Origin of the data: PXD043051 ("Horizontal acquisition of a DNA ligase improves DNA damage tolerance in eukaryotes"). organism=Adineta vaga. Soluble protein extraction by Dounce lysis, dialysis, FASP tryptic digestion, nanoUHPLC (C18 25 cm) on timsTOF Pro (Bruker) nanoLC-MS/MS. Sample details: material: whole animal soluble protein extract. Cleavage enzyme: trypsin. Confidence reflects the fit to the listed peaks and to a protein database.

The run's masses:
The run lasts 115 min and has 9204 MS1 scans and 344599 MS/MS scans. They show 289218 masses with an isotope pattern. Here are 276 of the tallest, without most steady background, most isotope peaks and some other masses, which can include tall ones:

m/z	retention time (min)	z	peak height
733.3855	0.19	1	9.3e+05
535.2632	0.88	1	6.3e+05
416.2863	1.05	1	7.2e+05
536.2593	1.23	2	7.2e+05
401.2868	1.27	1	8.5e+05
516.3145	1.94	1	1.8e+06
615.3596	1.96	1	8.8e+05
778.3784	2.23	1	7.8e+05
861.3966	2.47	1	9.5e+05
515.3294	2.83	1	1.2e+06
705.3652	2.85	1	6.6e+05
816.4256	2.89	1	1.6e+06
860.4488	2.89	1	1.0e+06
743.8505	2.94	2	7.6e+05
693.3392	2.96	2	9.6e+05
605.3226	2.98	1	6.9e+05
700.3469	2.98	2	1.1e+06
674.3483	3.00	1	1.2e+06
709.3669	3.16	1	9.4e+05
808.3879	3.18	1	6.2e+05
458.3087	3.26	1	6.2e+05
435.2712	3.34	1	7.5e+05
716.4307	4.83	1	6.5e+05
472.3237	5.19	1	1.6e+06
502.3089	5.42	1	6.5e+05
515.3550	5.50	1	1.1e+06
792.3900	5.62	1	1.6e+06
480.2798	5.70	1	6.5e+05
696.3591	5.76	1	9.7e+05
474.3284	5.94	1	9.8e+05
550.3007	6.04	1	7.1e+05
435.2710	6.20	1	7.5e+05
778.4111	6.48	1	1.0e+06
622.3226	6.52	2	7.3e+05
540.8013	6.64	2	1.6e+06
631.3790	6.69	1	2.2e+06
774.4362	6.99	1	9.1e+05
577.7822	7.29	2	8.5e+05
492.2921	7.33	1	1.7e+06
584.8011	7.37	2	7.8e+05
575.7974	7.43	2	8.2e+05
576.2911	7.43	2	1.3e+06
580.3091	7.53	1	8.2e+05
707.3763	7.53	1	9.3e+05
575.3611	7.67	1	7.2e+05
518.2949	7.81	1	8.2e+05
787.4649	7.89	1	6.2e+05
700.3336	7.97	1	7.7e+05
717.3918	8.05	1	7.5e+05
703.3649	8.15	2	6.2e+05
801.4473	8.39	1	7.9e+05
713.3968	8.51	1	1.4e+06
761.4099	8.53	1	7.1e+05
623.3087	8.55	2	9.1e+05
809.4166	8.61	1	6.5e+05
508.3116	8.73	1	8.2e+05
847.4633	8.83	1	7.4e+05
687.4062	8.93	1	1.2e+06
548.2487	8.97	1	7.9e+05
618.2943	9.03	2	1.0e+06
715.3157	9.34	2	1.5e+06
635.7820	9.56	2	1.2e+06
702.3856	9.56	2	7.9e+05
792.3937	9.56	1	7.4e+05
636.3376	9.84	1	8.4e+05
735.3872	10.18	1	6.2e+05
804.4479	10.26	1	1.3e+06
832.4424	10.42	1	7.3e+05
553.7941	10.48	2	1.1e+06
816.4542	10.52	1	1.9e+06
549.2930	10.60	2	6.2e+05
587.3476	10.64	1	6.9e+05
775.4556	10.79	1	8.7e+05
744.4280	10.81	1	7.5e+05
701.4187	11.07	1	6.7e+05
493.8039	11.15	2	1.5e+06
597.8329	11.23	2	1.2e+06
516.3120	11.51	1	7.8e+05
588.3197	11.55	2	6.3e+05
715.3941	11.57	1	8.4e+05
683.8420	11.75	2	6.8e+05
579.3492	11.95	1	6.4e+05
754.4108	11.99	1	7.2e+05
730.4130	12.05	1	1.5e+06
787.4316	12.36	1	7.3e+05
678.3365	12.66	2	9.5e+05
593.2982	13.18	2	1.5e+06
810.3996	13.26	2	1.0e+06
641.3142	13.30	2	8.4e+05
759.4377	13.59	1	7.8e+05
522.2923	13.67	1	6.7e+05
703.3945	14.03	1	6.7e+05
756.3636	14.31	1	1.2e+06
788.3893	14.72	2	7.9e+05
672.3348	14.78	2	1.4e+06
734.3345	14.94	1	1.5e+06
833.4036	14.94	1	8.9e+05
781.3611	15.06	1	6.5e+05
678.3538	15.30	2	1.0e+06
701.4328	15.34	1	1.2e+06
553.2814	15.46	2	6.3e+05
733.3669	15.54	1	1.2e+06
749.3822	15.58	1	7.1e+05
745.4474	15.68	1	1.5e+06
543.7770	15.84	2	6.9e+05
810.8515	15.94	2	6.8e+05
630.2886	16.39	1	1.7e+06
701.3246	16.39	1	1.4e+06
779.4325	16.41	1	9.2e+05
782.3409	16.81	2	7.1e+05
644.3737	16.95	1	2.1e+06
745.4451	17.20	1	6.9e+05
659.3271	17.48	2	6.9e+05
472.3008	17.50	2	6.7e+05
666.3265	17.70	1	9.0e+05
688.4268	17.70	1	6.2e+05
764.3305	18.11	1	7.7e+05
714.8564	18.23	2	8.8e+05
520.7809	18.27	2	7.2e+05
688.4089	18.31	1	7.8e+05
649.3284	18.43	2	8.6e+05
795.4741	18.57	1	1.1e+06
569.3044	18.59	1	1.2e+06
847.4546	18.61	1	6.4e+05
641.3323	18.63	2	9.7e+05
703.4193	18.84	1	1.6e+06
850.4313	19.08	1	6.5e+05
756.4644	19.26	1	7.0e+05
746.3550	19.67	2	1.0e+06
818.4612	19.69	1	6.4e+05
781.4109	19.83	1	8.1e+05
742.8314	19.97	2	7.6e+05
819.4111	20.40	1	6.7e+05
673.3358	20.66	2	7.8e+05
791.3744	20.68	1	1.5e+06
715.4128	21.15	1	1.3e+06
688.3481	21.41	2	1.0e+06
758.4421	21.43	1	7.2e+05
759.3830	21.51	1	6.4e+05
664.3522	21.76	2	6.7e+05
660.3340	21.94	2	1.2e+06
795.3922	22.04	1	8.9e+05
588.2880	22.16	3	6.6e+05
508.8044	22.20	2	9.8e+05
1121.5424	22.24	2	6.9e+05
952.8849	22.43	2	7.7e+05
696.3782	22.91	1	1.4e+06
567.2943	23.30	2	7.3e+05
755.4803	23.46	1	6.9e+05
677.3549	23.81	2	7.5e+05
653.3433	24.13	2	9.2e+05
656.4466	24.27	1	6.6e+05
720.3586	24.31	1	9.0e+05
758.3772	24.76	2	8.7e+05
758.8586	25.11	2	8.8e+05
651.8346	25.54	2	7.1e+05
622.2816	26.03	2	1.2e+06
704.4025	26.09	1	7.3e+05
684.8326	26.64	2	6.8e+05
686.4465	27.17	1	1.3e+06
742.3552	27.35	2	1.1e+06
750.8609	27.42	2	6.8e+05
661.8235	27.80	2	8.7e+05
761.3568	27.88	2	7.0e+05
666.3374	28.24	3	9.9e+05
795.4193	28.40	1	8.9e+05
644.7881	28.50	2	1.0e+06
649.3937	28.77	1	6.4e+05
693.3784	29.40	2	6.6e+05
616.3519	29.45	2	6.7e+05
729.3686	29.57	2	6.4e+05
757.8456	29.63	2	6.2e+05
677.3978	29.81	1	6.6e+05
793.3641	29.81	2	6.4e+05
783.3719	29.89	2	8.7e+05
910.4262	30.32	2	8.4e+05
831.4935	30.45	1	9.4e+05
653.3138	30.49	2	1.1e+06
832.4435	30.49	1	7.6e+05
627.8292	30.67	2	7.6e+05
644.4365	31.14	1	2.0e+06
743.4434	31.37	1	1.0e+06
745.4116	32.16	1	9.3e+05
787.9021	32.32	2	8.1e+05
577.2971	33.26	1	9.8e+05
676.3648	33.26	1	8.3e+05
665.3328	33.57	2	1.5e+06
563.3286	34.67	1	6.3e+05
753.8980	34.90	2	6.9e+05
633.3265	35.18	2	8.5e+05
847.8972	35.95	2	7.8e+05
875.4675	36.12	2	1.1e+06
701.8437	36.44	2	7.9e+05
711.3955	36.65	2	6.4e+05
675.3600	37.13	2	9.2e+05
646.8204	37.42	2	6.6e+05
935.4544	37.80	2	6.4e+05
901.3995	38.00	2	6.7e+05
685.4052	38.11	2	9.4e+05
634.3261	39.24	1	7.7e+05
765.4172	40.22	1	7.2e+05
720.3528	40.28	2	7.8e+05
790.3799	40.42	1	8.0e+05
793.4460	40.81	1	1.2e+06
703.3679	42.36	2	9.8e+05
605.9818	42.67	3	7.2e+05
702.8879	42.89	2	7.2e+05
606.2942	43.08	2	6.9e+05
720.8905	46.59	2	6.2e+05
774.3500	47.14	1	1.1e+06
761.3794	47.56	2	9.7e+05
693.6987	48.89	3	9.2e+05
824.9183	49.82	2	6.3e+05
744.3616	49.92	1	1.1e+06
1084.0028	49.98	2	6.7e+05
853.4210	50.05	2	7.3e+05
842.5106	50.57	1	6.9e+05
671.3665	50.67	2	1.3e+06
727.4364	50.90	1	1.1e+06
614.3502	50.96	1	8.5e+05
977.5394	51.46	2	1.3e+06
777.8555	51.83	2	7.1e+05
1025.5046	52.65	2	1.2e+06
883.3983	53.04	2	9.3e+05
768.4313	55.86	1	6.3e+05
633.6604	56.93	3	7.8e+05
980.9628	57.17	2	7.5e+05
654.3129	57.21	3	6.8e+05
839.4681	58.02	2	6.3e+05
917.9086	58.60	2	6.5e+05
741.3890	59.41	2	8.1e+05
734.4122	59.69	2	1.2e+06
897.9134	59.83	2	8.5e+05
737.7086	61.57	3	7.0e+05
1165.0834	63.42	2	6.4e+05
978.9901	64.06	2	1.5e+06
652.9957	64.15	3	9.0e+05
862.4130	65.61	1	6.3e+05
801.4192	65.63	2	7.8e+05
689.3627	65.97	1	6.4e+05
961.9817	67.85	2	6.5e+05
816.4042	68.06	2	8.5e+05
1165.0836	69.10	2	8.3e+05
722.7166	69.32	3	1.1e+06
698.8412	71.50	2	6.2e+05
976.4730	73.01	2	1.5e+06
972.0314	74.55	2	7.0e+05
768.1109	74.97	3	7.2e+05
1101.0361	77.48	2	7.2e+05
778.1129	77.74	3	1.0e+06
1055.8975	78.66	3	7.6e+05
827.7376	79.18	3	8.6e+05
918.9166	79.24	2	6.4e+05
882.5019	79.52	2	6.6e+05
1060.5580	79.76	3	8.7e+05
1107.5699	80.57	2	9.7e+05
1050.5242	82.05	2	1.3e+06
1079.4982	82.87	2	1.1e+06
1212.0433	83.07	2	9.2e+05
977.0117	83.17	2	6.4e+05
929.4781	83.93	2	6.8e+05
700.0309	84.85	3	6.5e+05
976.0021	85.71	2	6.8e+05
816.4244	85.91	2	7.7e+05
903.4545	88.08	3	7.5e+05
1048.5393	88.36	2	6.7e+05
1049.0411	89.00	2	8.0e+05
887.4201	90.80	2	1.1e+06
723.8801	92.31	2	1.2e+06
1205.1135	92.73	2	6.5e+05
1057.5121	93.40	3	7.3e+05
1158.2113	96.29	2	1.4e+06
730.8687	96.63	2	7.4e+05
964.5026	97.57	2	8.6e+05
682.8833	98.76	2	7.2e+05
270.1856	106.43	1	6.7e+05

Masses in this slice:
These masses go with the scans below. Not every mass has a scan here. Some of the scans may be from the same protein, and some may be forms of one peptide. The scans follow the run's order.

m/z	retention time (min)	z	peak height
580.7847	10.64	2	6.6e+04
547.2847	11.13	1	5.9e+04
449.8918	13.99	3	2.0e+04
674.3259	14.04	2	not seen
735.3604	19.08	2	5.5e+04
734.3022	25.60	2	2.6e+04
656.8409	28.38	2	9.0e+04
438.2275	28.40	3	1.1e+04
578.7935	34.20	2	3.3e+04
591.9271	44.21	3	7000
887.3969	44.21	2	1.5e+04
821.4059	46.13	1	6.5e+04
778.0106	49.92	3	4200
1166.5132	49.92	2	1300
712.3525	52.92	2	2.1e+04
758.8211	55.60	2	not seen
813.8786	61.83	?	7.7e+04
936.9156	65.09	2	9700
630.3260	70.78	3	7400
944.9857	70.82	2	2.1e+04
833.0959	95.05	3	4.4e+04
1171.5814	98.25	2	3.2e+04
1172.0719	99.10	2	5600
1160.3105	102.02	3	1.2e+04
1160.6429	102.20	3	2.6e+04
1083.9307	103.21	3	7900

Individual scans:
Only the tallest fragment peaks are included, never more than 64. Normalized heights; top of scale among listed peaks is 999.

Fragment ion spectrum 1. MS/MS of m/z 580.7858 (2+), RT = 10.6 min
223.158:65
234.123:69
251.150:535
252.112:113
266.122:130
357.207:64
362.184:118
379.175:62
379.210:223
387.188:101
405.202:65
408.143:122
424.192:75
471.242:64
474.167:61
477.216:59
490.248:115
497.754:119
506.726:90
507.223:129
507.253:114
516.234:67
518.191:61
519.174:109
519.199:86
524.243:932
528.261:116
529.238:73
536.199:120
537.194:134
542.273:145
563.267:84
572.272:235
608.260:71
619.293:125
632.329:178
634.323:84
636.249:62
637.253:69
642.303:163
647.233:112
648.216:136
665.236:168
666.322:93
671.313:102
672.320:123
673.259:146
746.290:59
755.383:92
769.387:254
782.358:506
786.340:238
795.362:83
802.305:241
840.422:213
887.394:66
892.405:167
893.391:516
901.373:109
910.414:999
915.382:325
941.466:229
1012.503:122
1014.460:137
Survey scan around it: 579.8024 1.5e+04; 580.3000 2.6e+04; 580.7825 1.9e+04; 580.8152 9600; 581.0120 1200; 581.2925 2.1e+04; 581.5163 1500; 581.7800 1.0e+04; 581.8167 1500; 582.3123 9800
Annotation:
a2	223.158
b2	251.150
internal-HQ	266.122
y3-H2O	357.207
b3-NH3	362.184
b3	379.210
internal-YED	408.143
y4	490.248
y8^2	524.243
internal-QYED	536.199
b4	542.273
parent-NH3^2	572.272
y5	619.293
b5	671.313
y6	782.358
b6	786.340
a7	887.394
y7-H2O	892.405
y7-NH3	893.391
y7	910.414
b7	915.382
b8	1014.460
Best candidate: LHQYEDEVK
Certainty: 99%
Alternative assignments: n/a

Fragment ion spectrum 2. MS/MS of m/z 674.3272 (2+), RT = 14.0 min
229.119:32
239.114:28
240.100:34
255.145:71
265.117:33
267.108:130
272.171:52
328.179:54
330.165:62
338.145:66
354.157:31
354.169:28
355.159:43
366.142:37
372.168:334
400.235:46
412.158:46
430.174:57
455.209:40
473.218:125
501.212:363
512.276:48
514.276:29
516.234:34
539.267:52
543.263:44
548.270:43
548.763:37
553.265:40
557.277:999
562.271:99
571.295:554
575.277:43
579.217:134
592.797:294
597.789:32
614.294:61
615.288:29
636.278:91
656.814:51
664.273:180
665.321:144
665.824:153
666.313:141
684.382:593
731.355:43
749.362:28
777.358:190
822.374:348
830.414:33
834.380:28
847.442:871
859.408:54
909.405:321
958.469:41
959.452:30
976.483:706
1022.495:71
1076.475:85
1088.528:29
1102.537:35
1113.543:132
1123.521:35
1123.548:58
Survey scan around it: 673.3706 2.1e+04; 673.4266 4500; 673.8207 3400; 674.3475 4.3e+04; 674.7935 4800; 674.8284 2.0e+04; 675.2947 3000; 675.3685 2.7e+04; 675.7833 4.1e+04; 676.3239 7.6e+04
Annotation:
internal-HE-CO	239.114
y2-NH3	255.145
internal-HE	267.108
y2	272.171
internal-AHE	338.145
b3-H2O	354.157
b3	372.168
y3	400.235
internal-HEY	430.174
a4	473.218
b4	501.212
y4	514.276
y9-H2O^2	548.270
y9-NH3^2	548.763
y9^2	557.277
y5	571.295
y10^2	592.797
a5	636.278
b5	664.273
parent-H2O^2	665.321
parent-NH3^2	665.824
y6	684.382
a6	749.362
b6	777.358
y7-NH3	830.414
b7	834.380
y7	847.442
y8-H2O	958.469
y8-NH3	959.452
y8	976.483
b9	1076.475
y9	1113.543
Best candidate: YAHEYLGNQPR
Certainty: 99%
Alternative assignments: n/a

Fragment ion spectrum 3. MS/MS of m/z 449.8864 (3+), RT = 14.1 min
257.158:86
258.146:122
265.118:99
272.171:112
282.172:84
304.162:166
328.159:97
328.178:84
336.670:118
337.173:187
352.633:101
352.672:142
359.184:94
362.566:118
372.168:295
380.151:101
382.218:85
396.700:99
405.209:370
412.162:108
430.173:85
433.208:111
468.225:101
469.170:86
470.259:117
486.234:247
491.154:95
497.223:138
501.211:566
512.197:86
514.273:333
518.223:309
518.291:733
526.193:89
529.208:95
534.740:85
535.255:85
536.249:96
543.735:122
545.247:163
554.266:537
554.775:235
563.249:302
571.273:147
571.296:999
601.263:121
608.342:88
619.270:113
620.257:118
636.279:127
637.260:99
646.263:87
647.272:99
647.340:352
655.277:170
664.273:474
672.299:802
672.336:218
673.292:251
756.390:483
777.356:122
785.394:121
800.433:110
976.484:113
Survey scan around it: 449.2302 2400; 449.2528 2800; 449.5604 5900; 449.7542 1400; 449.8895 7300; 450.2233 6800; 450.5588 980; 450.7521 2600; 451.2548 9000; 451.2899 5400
Same neutral mass as scan 2, at another charge and at about the same time. Recurring here: that scan's b3, b4, b5, b6, y2, y4, y5 and y8.
Annotation:
y2	272.171
b3	372.168
y3-H2O	382.218
internal-HEY-H2O	412.162
internal-HEY	430.173
b4	501.211
y4	514.273
y5-NH3	554.266
y5	571.296
a5	636.279
b5-H2O	646.263
b5	664.273
b6	777.356
y8	976.484
Best candidate: YAHEYLGNQPR
Certainty: 99%
Alternative assignments: n/a

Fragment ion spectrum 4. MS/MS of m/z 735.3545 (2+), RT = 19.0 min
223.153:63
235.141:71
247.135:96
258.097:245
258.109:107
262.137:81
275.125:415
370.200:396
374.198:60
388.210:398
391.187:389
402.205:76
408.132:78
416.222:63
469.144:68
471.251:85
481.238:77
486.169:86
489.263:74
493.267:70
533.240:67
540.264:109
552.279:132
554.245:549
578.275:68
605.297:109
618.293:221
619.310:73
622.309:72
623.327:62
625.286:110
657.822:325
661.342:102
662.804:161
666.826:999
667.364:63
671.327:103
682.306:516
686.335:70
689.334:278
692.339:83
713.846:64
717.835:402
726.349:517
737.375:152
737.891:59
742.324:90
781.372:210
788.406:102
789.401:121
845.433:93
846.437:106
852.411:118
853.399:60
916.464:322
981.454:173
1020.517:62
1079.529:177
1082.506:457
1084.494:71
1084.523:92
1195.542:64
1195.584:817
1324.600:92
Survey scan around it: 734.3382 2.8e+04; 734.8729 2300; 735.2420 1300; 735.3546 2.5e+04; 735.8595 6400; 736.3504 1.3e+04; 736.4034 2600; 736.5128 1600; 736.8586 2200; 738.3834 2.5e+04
Annotation:
a2	247.135
y2	262.137
b2	275.125
b3-H2O	370.200
b3	388.210
y3	391.187
b4-H2O	471.251
internal-HLTE	481.238
b4	489.263
y10-NH3^2	533.240
b10^2	540.264
y4	554.245
b5	618.293
y5	625.286
y12-H2O^2	657.822
a6	661.342
y12^2	666.826
b6-H2O	671.327
y6	682.306
b6	689.334
parent-H2O^2	726.349
y7	781.372
b7	788.406
b8	845.433
y8	852.411
b9	916.464
y9	981.454
b10	1079.529
y10	1082.506
y11	1195.584
Best candidate: HHLTEAVGAYEDK
Certainty: 99%
Alternative assignments: n/a

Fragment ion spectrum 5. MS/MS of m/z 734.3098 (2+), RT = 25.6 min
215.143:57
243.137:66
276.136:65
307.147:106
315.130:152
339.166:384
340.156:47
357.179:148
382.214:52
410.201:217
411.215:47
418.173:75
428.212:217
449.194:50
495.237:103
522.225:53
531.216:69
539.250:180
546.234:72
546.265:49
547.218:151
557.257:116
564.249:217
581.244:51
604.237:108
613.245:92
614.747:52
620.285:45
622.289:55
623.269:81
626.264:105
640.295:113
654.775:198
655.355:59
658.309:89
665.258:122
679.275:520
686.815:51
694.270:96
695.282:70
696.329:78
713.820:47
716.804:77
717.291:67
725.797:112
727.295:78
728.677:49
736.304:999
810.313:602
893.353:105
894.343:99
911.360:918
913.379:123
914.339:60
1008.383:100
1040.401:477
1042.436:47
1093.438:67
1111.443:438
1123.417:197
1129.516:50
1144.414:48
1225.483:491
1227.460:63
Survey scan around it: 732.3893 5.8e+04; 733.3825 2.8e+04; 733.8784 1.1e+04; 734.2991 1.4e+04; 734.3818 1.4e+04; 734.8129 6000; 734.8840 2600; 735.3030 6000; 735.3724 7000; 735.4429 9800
Annotation:
a2	215.143
b2	243.137
y2	307.147
internal-NAE	315.130
b3-H2O	339.166
b3-NH3	340.156
b3	357.179
b4-H2O	410.201
y3-H2O	418.173
b4	428.212
b5-H2O	539.250
y4-H2O	546.234
y4-NH3	547.218
b5	557.257
y4	564.249
y10-H2O^2	604.237
y10^2	613.245
b6-H2O	640.295
b6	658.309
y5	679.275
parent-NH3^2	725.797
y6	810.313
y7-H2O	893.353
y7-NH3	894.343
y7	911.360
y8	1040.401
y9-H2O	1093.438
y9	1111.443
y10	1225.483
Best candidate: EINAETMDQEC(+57.02)K
Certainty: 99%
Alternative assignments: n/a

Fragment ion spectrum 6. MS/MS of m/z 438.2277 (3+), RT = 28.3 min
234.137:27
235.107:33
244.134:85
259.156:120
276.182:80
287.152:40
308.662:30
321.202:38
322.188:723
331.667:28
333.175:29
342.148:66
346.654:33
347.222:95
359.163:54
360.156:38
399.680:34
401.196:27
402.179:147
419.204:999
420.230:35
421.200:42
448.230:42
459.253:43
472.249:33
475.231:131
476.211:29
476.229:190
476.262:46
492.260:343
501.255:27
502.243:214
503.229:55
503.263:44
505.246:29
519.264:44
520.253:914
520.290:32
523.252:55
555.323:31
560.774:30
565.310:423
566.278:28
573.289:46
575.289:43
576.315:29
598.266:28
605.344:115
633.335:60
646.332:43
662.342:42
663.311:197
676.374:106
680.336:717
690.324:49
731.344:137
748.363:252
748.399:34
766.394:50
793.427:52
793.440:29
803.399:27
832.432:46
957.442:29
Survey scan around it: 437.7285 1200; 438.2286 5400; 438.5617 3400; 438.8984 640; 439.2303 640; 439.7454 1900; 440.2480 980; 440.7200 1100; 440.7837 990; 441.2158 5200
Annotation:
a2	276.182
b2-NH3	287.152
b5-NH3^2	308.662
y2	322.188
y5-H2O^2	331.667
b3-H2O	401.196
b3-NH3	402.179
b3	419.204
a4	492.260
b4-H2O	502.243
b4-NH3	503.229
b4	520.253
b9-H2O^2	560.774
y4	565.310
a5	605.344
b5	633.335
y5-NH3	663.311
y5	680.336
b6	748.363
y6	793.427
Best candidate: RFDTIDKDFR
Certainty: 99%
Alternative assignments: n/a

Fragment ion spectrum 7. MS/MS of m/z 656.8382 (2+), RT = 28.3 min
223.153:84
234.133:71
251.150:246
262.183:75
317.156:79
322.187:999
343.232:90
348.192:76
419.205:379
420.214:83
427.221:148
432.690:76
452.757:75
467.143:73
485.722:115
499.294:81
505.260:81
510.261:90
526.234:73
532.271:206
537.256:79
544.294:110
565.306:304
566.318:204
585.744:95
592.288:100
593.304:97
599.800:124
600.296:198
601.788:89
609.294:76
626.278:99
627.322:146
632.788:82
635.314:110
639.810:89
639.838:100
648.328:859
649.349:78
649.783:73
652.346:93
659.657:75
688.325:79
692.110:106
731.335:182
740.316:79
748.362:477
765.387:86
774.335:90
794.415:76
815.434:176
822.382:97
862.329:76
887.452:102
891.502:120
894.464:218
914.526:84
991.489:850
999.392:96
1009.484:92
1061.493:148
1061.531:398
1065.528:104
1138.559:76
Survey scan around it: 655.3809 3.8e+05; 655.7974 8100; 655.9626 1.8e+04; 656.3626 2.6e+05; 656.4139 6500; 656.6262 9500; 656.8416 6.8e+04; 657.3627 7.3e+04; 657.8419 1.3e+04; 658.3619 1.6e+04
Same neutral mass as scan 6, in a different charge state and at about the same time. The peaks in common include that scan's b3, b6, y2 and y4.
Annotation:
y2	322.187
b3	419.205
y8^2	505.260
y4	565.306
parent-NH3^2	648.328
b6-NH3	731.335
b6	748.362
y7	894.464
b8	991.489
y8	1009.484
b9	1138.559
Best candidate: RFDTIDKDFR
Certainty: 95%
Alternative assignments: n/a

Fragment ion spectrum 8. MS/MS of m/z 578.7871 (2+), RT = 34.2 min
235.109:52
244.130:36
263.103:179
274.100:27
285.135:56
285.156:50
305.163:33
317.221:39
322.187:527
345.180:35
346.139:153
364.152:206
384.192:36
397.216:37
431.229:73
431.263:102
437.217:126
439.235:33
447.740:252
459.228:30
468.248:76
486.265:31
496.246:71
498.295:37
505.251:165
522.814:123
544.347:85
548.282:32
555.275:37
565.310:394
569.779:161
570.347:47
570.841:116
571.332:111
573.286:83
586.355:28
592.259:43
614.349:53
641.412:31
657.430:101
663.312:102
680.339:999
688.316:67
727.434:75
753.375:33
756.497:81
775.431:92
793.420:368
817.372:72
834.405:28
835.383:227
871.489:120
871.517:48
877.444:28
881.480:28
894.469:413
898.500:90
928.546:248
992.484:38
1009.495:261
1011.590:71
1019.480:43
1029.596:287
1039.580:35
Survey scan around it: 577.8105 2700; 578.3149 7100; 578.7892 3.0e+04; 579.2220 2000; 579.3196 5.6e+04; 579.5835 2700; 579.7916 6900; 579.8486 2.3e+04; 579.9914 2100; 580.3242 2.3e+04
Relative to scan 6, this peptide measures about 156.10 Da lighter. The peaks in common include that scan's y2, y4, y5 and y6. Shifted by that mass: scan 6's b3 to 263.103 (b2 here), b4 to 364.152 (b3 here), b6 to 592.259 (b5 here).
Annotation:
a2	235.109
internal-DK	244.130
b2	263.103
y2-NH3	305.163
y2	322.187
b3-H2O	346.139
b3	364.152
y6^2	397.216
y3	437.217
y7^2	447.740
b4-H2O	459.228
y8-H2O^2	496.246
y8^2	505.251
y4-NH3	548.282
y4	565.310
parent-H2O^2	569.779
b5	592.259
y5-NH3	663.312
y5	680.339
y6	793.420
b7-H2O	817.372
b7	835.383
y7-NH3	877.444
y7	894.469
y8	1009.495
Best candidate: FDTIDKDFR
Certainty: 99%
Alternative assignments: n/a
Likely interfering peptide: KTGDVLLNGLK [z=2] - y3 317.221, y4 431.263, y5 544.347, b6 614.349, y6 657.430, b7 727.434, y7 756.497, b9 898.500, y9 928.546, b10 1011.590, y10 1029.596

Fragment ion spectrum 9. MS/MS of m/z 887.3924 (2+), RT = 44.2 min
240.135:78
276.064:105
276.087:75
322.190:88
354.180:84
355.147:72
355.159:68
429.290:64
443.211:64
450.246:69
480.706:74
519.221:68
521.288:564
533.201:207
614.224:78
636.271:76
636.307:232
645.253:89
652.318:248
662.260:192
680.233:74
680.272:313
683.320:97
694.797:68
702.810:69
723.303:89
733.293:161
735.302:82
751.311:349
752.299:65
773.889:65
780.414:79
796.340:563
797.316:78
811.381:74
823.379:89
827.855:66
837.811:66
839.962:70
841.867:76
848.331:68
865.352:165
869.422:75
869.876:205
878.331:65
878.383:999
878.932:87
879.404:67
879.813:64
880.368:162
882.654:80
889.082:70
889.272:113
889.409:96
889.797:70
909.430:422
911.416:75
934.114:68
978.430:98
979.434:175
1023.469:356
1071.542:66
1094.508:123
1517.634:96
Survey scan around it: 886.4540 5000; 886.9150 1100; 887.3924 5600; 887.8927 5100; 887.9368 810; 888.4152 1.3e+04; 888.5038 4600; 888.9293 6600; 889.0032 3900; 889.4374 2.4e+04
Annotation:
b2-H2O	240.135
internal-DC(+57.02)	276.064
y2	322.190
b3-H2O	355.159
y3	450.246
y4	521.288
b4	533.201
y5	636.307
b5-H2O	662.260
b5	680.272
b6-H2O	733.293
b6	751.311
y6	796.340
b7-NH3	848.331
b7	865.352
parent-H2O^2	878.383
y7	909.430
b8	978.430
y8	1023.469
y9	1094.508
Best candidate: EKDC(+57.02)FANIC(+57.02)DAQFR
Certainty: 99%
Alternative assignments: n/a

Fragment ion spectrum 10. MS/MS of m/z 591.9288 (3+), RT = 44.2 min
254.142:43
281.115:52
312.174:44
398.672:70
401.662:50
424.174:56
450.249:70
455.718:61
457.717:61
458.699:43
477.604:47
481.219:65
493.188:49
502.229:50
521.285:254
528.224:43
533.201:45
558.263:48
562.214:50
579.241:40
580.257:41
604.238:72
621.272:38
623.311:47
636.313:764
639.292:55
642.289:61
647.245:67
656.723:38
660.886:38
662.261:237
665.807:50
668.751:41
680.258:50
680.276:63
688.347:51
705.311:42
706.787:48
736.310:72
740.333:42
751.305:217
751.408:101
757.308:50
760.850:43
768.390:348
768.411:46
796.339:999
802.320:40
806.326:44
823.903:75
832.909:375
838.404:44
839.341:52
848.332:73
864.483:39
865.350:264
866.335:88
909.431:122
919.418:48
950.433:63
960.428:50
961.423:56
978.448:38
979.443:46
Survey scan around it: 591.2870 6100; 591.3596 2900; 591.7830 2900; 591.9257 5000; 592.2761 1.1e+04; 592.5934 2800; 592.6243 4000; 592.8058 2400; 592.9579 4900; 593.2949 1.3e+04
Same neutral mass as scan 9, in a different charge state and at about the same time. Shared peaks include that scan's b6, b7, b8, y3, y4, y5, y6 and y7.
Annotation:
y6^2	398.672
b7-H2O^2	424.174
y3	450.249
internal-C(+57.02)FAN	493.188
y4	521.285
b4	533.201
y5	636.313
b5-H2O	662.261
b5	680.276
b6	751.305
y6	796.339
b7-NH3	848.332
b7	865.350
y7	909.431
b8-H2O	960.428
b8-NH3	961.423
b8	978.448
Best candidate: EKDC(+57.02)FANIC(+57.02)DAQFR
Certainty: 99%
Alternative assignments: n/a

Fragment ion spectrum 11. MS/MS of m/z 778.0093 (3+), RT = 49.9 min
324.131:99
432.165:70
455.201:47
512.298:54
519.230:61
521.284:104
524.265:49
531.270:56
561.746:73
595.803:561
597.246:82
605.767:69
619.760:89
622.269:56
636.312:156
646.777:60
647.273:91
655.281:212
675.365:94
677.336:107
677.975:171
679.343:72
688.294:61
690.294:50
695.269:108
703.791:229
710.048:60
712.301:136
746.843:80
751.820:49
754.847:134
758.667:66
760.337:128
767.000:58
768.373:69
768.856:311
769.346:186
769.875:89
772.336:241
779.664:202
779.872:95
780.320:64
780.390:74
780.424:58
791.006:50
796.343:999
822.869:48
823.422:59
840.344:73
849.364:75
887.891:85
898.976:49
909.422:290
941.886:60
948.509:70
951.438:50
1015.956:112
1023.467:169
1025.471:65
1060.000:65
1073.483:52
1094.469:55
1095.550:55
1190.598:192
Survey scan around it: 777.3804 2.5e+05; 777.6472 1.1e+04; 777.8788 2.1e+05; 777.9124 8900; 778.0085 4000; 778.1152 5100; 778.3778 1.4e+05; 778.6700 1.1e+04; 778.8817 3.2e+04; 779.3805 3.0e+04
Compared with scan 9, this peptide measures about 558.24 Da heavier. Shared peaks include scan 9's y4, y5, y6, y7 and y8.
Annotation:
y4	521.284
b9^2	619.760
y5	636.312
b10-NH3^2	646.777
b10-NH3^2 iso1	647.273
b10^2	655.281
b5	688.294
b11-NH3^2	703.791
b11^2	712.301
b12-NH3^2	760.337
b12^2	768.856
parent-NH3^3	772.336
y6	796.343
y13^2	822.869
b13-NH3^2	840.344
y7	909.422
b15^2	941.886
y15^2	951.438
y16^2	1015.956
y8	1023.467
y17^2	1073.483
Best candidate: WDEKEKDC(+57.02)FANIC(+57.02)DAQFR
Certainty: 99%
Alternative assignments: n/a

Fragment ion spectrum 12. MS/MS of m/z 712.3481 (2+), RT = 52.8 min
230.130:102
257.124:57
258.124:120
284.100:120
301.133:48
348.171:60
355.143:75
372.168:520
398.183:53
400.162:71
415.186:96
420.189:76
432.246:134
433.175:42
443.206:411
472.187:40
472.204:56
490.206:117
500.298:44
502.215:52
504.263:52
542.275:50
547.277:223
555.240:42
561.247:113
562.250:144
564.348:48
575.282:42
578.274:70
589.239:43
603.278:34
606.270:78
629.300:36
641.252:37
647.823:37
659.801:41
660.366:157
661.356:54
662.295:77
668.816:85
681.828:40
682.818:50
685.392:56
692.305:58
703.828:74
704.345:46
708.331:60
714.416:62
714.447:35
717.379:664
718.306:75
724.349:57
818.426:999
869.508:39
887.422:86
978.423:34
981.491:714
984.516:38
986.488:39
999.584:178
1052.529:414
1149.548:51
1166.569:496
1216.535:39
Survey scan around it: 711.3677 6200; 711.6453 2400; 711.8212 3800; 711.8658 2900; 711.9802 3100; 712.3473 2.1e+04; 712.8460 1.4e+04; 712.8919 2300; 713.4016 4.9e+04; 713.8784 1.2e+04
Annotation:
a2	230.130
b2	258.124
internal-WN	301.133
b3-NH3	355.143
b3	372.168
internal-LDDA	415.186
y4	432.246
b4	443.206
y5	547.277
y11-NH3^2	575.282
a5	578.274
b5-NH3	589.239
b5	606.270
parent-NH3^2	703.828
y7	717.379
y8	818.426
y9	981.491
y10	1052.529
y11-NH3	1149.548
y11	1166.569
Best candidate: AWNAYTGLDDAVK
Certainty: 99%
Alternative assignments: n/a

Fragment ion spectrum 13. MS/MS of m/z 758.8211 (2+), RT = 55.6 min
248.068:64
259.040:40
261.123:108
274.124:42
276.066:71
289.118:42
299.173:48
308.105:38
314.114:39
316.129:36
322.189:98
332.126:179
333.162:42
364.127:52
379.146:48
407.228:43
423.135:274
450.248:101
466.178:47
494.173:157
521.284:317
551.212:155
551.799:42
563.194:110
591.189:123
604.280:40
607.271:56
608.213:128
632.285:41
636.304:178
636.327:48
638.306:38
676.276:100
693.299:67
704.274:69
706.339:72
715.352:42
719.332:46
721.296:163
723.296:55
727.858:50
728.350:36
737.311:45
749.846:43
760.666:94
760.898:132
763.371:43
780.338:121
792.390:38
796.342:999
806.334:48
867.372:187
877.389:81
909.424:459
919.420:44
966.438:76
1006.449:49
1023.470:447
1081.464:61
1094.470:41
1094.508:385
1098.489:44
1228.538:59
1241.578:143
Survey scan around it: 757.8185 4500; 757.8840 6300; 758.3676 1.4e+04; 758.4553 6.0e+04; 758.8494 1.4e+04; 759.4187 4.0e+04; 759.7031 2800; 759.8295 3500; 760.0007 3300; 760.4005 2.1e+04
Against scan 10, this peptide measures about 257.14 Da lighter. Recurring here: scan 10's y3, y4, y5, y6 and y7. Shifted by that mass: scan 10's b4 to 276.066 (b2 here), b5 to 423.135 (b3 here), b6 to 494.173 (b4 here), b7 to 608.213 (b5 here), b8 to 721.296 (b6 here).
Annotation:
a2	248.068
internal-IC(+57.02)	274.124
b2	276.066
internal-ANI	299.173
internal-C(+57.02)F	308.105
y2	322.189
internal-C(+57.02)FA	379.146
b3	423.135
y3	450.248
a4	466.178
b4	494.173
y4	521.284
b5-NH3	591.189
b5	608.213
y5	636.304
b6-NH3	704.274
b6	721.296
y6	796.342
y7	909.424
y8-NH3	1006.449
y8	1023.470
y9	1094.508
y10	1241.578
Best candidate: DC(+57.02)FANIC(+57.02)DAQFR
Certainty: 99%
Alternative assignments: n/a

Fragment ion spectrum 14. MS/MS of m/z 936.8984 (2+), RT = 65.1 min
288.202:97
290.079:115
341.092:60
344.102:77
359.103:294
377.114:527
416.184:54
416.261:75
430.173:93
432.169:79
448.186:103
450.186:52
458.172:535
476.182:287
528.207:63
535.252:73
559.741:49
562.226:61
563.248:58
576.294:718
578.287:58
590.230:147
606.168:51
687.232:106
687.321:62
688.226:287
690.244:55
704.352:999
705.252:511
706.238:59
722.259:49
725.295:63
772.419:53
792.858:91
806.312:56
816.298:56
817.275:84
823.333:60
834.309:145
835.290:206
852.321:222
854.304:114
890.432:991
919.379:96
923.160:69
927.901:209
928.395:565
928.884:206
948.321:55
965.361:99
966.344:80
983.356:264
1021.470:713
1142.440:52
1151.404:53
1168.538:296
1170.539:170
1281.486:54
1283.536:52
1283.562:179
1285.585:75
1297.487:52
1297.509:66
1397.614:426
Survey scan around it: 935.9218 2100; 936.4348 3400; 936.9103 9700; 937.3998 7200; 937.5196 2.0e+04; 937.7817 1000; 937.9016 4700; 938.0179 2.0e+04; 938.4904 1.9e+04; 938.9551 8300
Annotation:
y2	288.202
b2	290.079
b3-H2O	359.103
b3	377.114
y3	416.261
a4	448.186
b4-H2O	458.172
b4	476.182
a5	562.226
y4	576.294
b5	590.230
b6-H2O	687.232
y5-NH3	687.321
b6-NH3	688.226
y5	704.352
b6	705.252
b7-H2O	834.309
b7-NH3	835.290
b7	852.321
y6	890.432
parent-H2O^2	927.901
parent-NH3^2	928.395
b8-H2O	965.361
b8-NH3	966.344
b8	983.356
y7	1021.470
y8	1168.538
y9	1283.562
b10	1297.487
y10	1397.614
Best candidate: C(+57.02)ESVNDFMWQC(+57.02)QLR
Certainty: 99%
Alternative assignments: n/a

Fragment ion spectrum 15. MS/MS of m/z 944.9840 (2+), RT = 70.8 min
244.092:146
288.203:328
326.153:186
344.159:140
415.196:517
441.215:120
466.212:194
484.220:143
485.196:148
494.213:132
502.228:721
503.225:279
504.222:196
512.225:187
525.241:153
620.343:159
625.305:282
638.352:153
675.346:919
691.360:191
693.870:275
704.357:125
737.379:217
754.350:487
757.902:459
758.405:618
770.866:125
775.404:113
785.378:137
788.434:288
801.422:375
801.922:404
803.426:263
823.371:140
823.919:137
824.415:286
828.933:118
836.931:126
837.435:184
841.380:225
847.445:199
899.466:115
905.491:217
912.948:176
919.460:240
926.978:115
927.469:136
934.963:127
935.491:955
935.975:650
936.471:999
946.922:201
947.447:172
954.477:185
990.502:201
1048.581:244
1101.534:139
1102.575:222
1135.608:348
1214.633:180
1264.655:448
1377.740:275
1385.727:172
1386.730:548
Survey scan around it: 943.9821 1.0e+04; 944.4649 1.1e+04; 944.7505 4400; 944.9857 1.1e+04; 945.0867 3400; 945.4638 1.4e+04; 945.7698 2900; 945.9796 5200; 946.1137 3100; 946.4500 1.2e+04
Annotation:
internal-QD	244.092
y2	288.203
b4-H2O	494.213
b4	512.225
b5	625.305
y6	675.346
b6	754.350
y13^2	757.902
y13^2 iso1	758.405
y7	788.434
y14^2	801.422
y14^2 iso1	801.922
b7-H2O	823.371
b7	841.380
y8	935.491
parent-H2O^2	935.975
parent-NH3^2	936.471
b8	954.477
y9	1048.581
b9	1101.534
y10	1135.608
b10	1214.633
y11	1264.655
y12	1377.740
Best candidate: TWSHLESIFIGSQDIR
Certainty: 99%
Alternative assignments: n/a

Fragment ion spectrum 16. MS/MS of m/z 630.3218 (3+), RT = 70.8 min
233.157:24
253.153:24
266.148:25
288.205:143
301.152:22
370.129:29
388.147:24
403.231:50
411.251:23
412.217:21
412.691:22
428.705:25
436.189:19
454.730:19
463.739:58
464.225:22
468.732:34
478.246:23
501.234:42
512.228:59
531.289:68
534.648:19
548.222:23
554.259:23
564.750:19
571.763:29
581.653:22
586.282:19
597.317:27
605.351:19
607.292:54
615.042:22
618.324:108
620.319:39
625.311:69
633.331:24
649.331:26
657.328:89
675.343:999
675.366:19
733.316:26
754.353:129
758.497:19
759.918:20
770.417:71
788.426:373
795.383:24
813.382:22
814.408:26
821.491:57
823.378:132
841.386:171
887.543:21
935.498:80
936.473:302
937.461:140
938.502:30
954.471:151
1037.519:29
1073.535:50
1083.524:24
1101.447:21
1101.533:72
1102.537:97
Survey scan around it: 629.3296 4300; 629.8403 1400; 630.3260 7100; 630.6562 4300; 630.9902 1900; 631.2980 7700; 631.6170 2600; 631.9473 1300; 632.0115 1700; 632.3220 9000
The same neutral mass as scan 15, at another charge and at about the same time. Shared peaks include scan 15's b6, b7, b8, b9, y2, y6, y7 and y8.
Annotation:
y4^2	266.148
y2	288.205
y5-NH3^2	301.152
internal-GSQD	388.147
y3	403.231
b8-H2O^2	468.732
b4	512.228
y4	531.289
a5	597.317
y5	618.324
b5	625.311
y6-H2O	657.328
y6	675.343
b6	754.353
y7-H2O	770.417
y7	788.426
b7-H2O	823.378
b7	841.386
y8	935.498
b8	954.471
b9-H2O	1083.524
b9	1101.533
b9 iso1	1102.537
Best candidate: TWSHLESIFIGSQDIR
Certainty: 99%
Alternative assignments: n/a

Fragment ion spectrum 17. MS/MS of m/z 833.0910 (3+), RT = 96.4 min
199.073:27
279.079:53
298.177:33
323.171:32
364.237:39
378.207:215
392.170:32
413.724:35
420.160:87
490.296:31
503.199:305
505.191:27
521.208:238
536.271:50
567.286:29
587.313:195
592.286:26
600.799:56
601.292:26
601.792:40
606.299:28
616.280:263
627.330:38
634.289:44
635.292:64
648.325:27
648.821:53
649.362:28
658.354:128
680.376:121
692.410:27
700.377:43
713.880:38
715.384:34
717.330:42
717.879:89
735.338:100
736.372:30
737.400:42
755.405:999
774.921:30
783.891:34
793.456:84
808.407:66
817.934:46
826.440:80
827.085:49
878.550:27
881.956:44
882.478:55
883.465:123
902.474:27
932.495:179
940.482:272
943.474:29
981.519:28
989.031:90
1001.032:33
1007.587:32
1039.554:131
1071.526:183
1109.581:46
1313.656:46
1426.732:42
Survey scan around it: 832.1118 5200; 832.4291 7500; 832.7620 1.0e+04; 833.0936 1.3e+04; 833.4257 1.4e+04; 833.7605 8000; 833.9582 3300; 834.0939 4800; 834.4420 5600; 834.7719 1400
Annotation:
a2	279.079
internal-PAGP	323.171
internal-LHL	364.237
y9^2	378.207
a3	392.170
y10^2	413.724
b3	420.160
b4-H2O	503.199
b4	521.208
y13^2	536.271
y7	587.313
b10-NH3^2	592.286
b10^2	600.799
a5	606.299
b5-H2O	616.280
b5	634.289
b11-H2O^2	648.325
b11-NH3^2	648.821
y8	658.354
b12^2	713.880
b6-H2O	717.330
y16^2	717.879
b6	735.338
y9-H2O	737.400
y9	755.405
y18^2	817.934
y10	826.440
parent-H2O^3	827.085
y19^2	881.956
y11	883.465
y20^2	932.495
y12	940.482
y21^2	989.031
y22^2	1039.554
y13	1071.526
b11	1313.656
b12	1426.732
Best candidate: C(+39.99)YITLTQSLHLIMGGAPAGPAGTGK
Certainty: 70%
Alternative assignments: anything else, probability 30%

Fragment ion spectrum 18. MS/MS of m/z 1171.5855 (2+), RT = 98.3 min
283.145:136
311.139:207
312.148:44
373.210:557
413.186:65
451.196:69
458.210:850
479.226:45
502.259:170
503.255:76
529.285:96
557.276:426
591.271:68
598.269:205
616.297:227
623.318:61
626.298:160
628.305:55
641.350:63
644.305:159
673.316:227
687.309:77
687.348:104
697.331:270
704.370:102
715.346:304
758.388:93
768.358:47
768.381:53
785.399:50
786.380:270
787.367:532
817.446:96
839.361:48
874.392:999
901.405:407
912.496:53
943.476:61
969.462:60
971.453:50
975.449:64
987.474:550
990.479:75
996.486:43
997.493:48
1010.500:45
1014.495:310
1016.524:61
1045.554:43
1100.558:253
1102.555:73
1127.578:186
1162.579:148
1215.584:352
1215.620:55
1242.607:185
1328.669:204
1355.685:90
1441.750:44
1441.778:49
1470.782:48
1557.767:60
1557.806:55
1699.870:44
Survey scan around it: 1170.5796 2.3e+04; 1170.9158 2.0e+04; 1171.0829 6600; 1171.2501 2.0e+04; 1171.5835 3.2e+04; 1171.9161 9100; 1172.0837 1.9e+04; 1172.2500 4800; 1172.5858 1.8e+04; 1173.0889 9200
Annotation:
a2	283.145
b2	311.139
y3	373.210
b3	458.210
a4	529.285
b4	557.276
y5	616.297
b5-H2O	626.298
b5	644.305
y6	673.316
a6	687.348
b6-H2O	697.331
b6	715.346
a7	758.388
b7-H2O	768.381
b7	786.380
y7	787.367
y8	874.392
b8	901.405
y9-H2O	969.462
y9	987.474
b9-H2O	996.486
b9-H2O iso1	997.493
b9	1014.495
y19^2	1016.524
y10	1100.558
b10	1127.578
parent-H2O^2	1162.579
y11	1215.584
b11	1242.607
y12	1328.669
b12	1355.685
y13	1441.750
Best candidate: FYFVSAADLLDILSNGNEPEK
Certainty: 99%
Alternative assignments: n/a

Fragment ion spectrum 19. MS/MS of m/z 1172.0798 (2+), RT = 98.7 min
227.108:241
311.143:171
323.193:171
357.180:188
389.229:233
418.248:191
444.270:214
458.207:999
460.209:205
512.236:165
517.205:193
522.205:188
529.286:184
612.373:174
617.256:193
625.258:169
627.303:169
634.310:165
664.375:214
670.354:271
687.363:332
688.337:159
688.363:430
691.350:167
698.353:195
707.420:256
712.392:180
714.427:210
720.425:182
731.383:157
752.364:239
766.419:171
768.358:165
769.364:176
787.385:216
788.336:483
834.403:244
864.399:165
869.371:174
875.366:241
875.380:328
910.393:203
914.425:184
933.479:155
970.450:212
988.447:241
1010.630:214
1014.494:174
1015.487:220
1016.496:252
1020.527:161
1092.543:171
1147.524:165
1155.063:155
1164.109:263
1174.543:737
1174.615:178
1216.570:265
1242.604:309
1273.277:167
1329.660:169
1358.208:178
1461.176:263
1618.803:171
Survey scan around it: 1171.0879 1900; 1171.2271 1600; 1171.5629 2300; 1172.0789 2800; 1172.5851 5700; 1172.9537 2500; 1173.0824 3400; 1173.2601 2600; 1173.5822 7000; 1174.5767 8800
Annotation:
b2	311.143
b3	458.207
b7-H2O	768.358
y7	788.336
y8	875.380
y9-H2O	970.450
y9	988.447
b9	1014.494
y11	1216.570
b11	1242.604
y12	1329.660
Best candidate: FYFVSAADLLDILSN(+0.98)GNEPEK
Certainty: 35%
Alternative assignments: FYFVSAADLLDILSNGN(+0.98)EPEK, probability 10%; anything else, probability 55%

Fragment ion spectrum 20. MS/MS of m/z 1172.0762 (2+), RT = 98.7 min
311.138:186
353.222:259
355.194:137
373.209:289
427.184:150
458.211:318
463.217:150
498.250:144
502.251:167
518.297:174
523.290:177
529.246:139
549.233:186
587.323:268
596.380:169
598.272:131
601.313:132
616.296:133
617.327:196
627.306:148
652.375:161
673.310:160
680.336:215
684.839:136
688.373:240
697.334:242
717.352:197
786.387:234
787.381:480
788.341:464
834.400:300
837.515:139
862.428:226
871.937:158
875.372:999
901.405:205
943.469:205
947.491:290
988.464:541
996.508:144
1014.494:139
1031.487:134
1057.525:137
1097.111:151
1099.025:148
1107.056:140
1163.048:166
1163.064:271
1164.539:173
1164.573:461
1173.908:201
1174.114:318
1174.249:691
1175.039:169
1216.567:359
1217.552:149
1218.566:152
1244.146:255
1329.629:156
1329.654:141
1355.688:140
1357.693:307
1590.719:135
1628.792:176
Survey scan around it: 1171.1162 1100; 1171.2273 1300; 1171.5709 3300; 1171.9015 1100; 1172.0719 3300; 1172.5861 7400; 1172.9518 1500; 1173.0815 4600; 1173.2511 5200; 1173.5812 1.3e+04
Relative to scan 18, the neutral mass is about 0.98 Da heavier. Shared peaks include that scan's b3, b7, b8, b9, b12, y3, y5 and y6. Shifted by that mass: scan 18's y7 to 788.341, y8 to 875.372, y9 to 988.464, y11 to 1216.567, y12 to 1329.654.
Annotation:
b2	311.138
y3-H2O	355.194
y3	373.209
b3	458.211
y4	502.251
y5	616.296
y6	673.310
b6-H2O	697.334
b7	786.387
y7	788.341
y8	875.372
b8	901.405
y18^2	943.469
y9	988.464
b9	1014.494
parent-H2O^2	1163.064
y11	1216.567
y12	1329.654
b12	1355.688
y15	1628.792
Best candidate: FYFVSAADLLDILSN(+0.98)GNEPEK
Certainty: 98%
Alternative assignments: n/a

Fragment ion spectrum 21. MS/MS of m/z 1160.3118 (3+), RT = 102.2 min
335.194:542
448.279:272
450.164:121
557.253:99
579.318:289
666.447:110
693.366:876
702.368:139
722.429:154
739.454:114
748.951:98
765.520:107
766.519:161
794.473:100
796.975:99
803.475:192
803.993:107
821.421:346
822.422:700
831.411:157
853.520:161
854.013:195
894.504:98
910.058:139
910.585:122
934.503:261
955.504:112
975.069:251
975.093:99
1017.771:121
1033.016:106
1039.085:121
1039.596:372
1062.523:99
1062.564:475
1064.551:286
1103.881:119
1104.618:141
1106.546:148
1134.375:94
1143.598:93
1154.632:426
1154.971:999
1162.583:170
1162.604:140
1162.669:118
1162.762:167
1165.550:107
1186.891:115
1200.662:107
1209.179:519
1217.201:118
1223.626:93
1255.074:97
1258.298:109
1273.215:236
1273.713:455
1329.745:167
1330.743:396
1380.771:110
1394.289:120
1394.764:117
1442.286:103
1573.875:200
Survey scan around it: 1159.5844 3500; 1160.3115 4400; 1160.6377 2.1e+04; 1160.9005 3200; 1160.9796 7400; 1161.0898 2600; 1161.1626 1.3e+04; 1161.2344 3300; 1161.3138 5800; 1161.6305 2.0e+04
Annotation:
y3	335.194
y4	448.279
y5	579.318
b6	666.447
y6	693.366
y12^2	702.368
b7	765.520
b14-H2O^2	794.473
b14^2	803.475
y7	821.421
y14-H2O^2	822.422
y14^2	831.411
y8	934.503
y9	1062.564
y10-H2O	1143.598
parent-NH3^3	1154.632
parent-NH3^3 iso1	1154.971
b21-NH3^2	1200.662
b21^2	1209.179
b22^2	1273.215
b22^2 iso1	1273.713
b23^2	1329.745
b25-NH3^2	1442.286
Best candidate: TKLPLIVVQEELIEVLEENQVQLQNMLTSK
Certainty: 90%
Alternative assignments: n/a

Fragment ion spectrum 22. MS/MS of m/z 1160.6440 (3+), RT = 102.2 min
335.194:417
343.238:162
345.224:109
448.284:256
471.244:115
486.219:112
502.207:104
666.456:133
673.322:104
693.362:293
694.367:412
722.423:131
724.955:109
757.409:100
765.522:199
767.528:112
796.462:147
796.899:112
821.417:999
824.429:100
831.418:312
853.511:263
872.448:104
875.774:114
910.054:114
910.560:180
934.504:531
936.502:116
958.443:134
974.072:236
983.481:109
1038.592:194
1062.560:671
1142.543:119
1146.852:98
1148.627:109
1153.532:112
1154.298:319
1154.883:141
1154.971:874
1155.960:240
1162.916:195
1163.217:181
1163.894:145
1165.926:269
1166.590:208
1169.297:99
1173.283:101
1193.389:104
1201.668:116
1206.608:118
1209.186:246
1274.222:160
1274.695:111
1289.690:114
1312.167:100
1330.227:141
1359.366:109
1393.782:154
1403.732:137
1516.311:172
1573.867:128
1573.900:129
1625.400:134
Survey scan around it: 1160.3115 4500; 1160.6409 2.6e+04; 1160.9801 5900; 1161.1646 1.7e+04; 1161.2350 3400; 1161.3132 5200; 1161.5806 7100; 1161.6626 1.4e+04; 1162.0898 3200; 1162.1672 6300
Annotation:
y3	335.194
b3	343.238
y4	448.284
internal-EVLE	471.244
internal-LEEN	486.219
b6	666.456
y6	693.362
b7	765.522
y7	821.417
y14^2	831.418
b15^2	853.511
b16^2	910.054
b16^2 iso1	910.560
y8	934.504
y9	1062.560
parent-NH3^3	1154.971
y11	1289.690
b23^2	1330.227
y12	1403.732
Best candidate: TKLPLIVVEEELIEVLEENQVQLQNMLTSK
Certainty: 45%
Alternative assignments: TKLPLIVVQEELIEVLEENQVQLQNMLTSK as its M+1 isotope, probability 45%

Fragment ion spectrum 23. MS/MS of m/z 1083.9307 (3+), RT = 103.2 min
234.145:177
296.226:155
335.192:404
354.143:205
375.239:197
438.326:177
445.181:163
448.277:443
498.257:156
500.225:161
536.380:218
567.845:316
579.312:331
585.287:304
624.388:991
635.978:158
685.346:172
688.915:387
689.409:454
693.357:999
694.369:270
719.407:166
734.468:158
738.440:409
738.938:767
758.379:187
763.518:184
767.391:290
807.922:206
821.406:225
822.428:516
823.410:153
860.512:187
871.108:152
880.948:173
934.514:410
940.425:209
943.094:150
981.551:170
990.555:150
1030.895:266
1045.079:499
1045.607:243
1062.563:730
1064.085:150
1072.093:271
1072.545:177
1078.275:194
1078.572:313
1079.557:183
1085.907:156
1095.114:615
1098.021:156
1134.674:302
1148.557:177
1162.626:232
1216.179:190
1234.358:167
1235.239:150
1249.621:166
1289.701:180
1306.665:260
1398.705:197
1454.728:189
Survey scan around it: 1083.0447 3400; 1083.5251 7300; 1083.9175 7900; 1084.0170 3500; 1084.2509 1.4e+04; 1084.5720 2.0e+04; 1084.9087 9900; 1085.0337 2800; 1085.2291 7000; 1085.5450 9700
Relative to scan 21, this peptide measures about 229.14 Da lighter. Shared peaks include that scan's y3, y4, y5, y6, y7, y8 and y9. Moved by the same mass: that scan's b7 to 536.380 (b5 here).
Annotation:
y2	234.145
y3	335.192
y4	448.277
b5	536.380
y5	579.312
y6	693.357
y13-NH3^2	758.379
b7	763.518
y7	821.406
y8	934.514
y9	1062.563
b10	1134.674
y11	1289.701
y24-NH3^2	1398.705
Best candidate: LPLIVVQEELIEVLEENQVQLQNMLTSK
Certainty: 90%
Alternative assignments: n/a

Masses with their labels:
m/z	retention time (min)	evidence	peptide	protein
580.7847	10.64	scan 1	LHQYEDEVK	Dynein beta chain, ciliary (A0A813T3S5)
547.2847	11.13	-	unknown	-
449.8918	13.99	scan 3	YAHEYLGNQPR	Dynein beta chain, ciliary (A0A813T3S5)
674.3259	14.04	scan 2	YAHEYLGNQPR	Dynein beta chain, ciliary (A0A813T3S5)
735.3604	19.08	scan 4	HHLTEAVGAYEDK	Dynein beta chain, ciliary (A0A813T3S5)
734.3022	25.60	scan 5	EINAETMDQEC(+57.02)K	Dynein beta chain, ciliary (A0A813T3S5)
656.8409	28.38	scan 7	RFDTIDKDFR	Dynein beta chain, ciliary (A0A813T3S5)
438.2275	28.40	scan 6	RFDTIDKDFR	Dynein beta chain, ciliary (A0A813T3S5)
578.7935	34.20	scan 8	FDTIDKDFR	Dynein beta chain, ciliary (A0A813T3S5)
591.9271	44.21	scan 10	EKDC(+57.02)FANIC(+57.02)DAQFR	Dynein beta chain, ciliary (A0A813T3S5)
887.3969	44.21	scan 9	EKDC(+57.02)FANIC(+57.02)DAQFR	Dynein beta chain, ciliary (A0A813T3S5)
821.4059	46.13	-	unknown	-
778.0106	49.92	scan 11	WDEKEKDC(+57.02)FANIC(+57.02)DAQFR	Dynein beta chain, ciliary (A0A813T3S5)
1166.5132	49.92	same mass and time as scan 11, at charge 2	WDEKEKDC(+57.02)FANIC(+57.02)DAQFR	Dynein beta chain, ciliary (A0A813T3S5)
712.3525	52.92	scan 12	AWNAYTGLDDAVK	Dynein beta chain, ciliary (A0A813T3S5)
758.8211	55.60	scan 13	DC(+57.02)FANIC(+57.02)DAQFR	Dynein beta chain, ciliary (A0A813T3S5)
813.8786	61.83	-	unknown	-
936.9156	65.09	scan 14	C(+57.02)ESVNDFMWQC(+57.02)QLR	Dynein beta chain, ciliary (A0A813T3S5)
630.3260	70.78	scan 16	TWSHLESIFIGSQDIR	Dynein beta chain, ciliary (A0A813T3S5)
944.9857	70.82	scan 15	TWSHLESIFIGSQDIR	Dynein beta chain, ciliary (A0A813T3S5)
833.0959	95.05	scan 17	C(+39.99)YITLTQSLHLIMGGAPAGPAGTGK (uncertain)	Dynein beta chain, ciliary (A0A813T3S5), if the peptide is right
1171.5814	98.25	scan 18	FYFVSAADLLDILSNGNEPEK	Dynein beta chain, ciliary (A0A813T3S5)
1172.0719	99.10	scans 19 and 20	FYFVSAADLLDILSN(+0.98)GNEPEK	Dynein beta chain, ciliary (A0A813T3S5)
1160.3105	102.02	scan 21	TKLPLIVVQEELIEVLEENQVQLQNMLTSK	Dynein beta chain, ciliary (A0A813T3S5)
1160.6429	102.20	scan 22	TKLPLIVVEEELIEVLEENQVQLQNMLTSK (only a guess)	Dynein beta chain, ciliary (A0A813T3S5) (or a close relative), if the peptide is right
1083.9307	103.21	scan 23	LPLIVVQEELIEVLEENQVQLQNMLTSK	Dynein beta chain, ciliary (A0A813T3S5)

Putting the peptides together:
- Scans 1, 2, 3, 4, 5, 6, 7, 8, 9, 10, 11, 12, 13, 14, 15, 16, 18, 20, 21 and 23: 15 peptides of Dynein beta chain, ciliary (EDS130_LOCUS5098, A0A813T3S5, Adineta ricciae). These scans cover residues 1345-1356, 1371-1383, 1432-1440, 1476-1505, 1537-1552, 1561-1570, 1623-1643, 1711-1723, 1816-1829 and 1832-1860 of its 4558 residues. Scans 17, 19 and 22 may belong here too.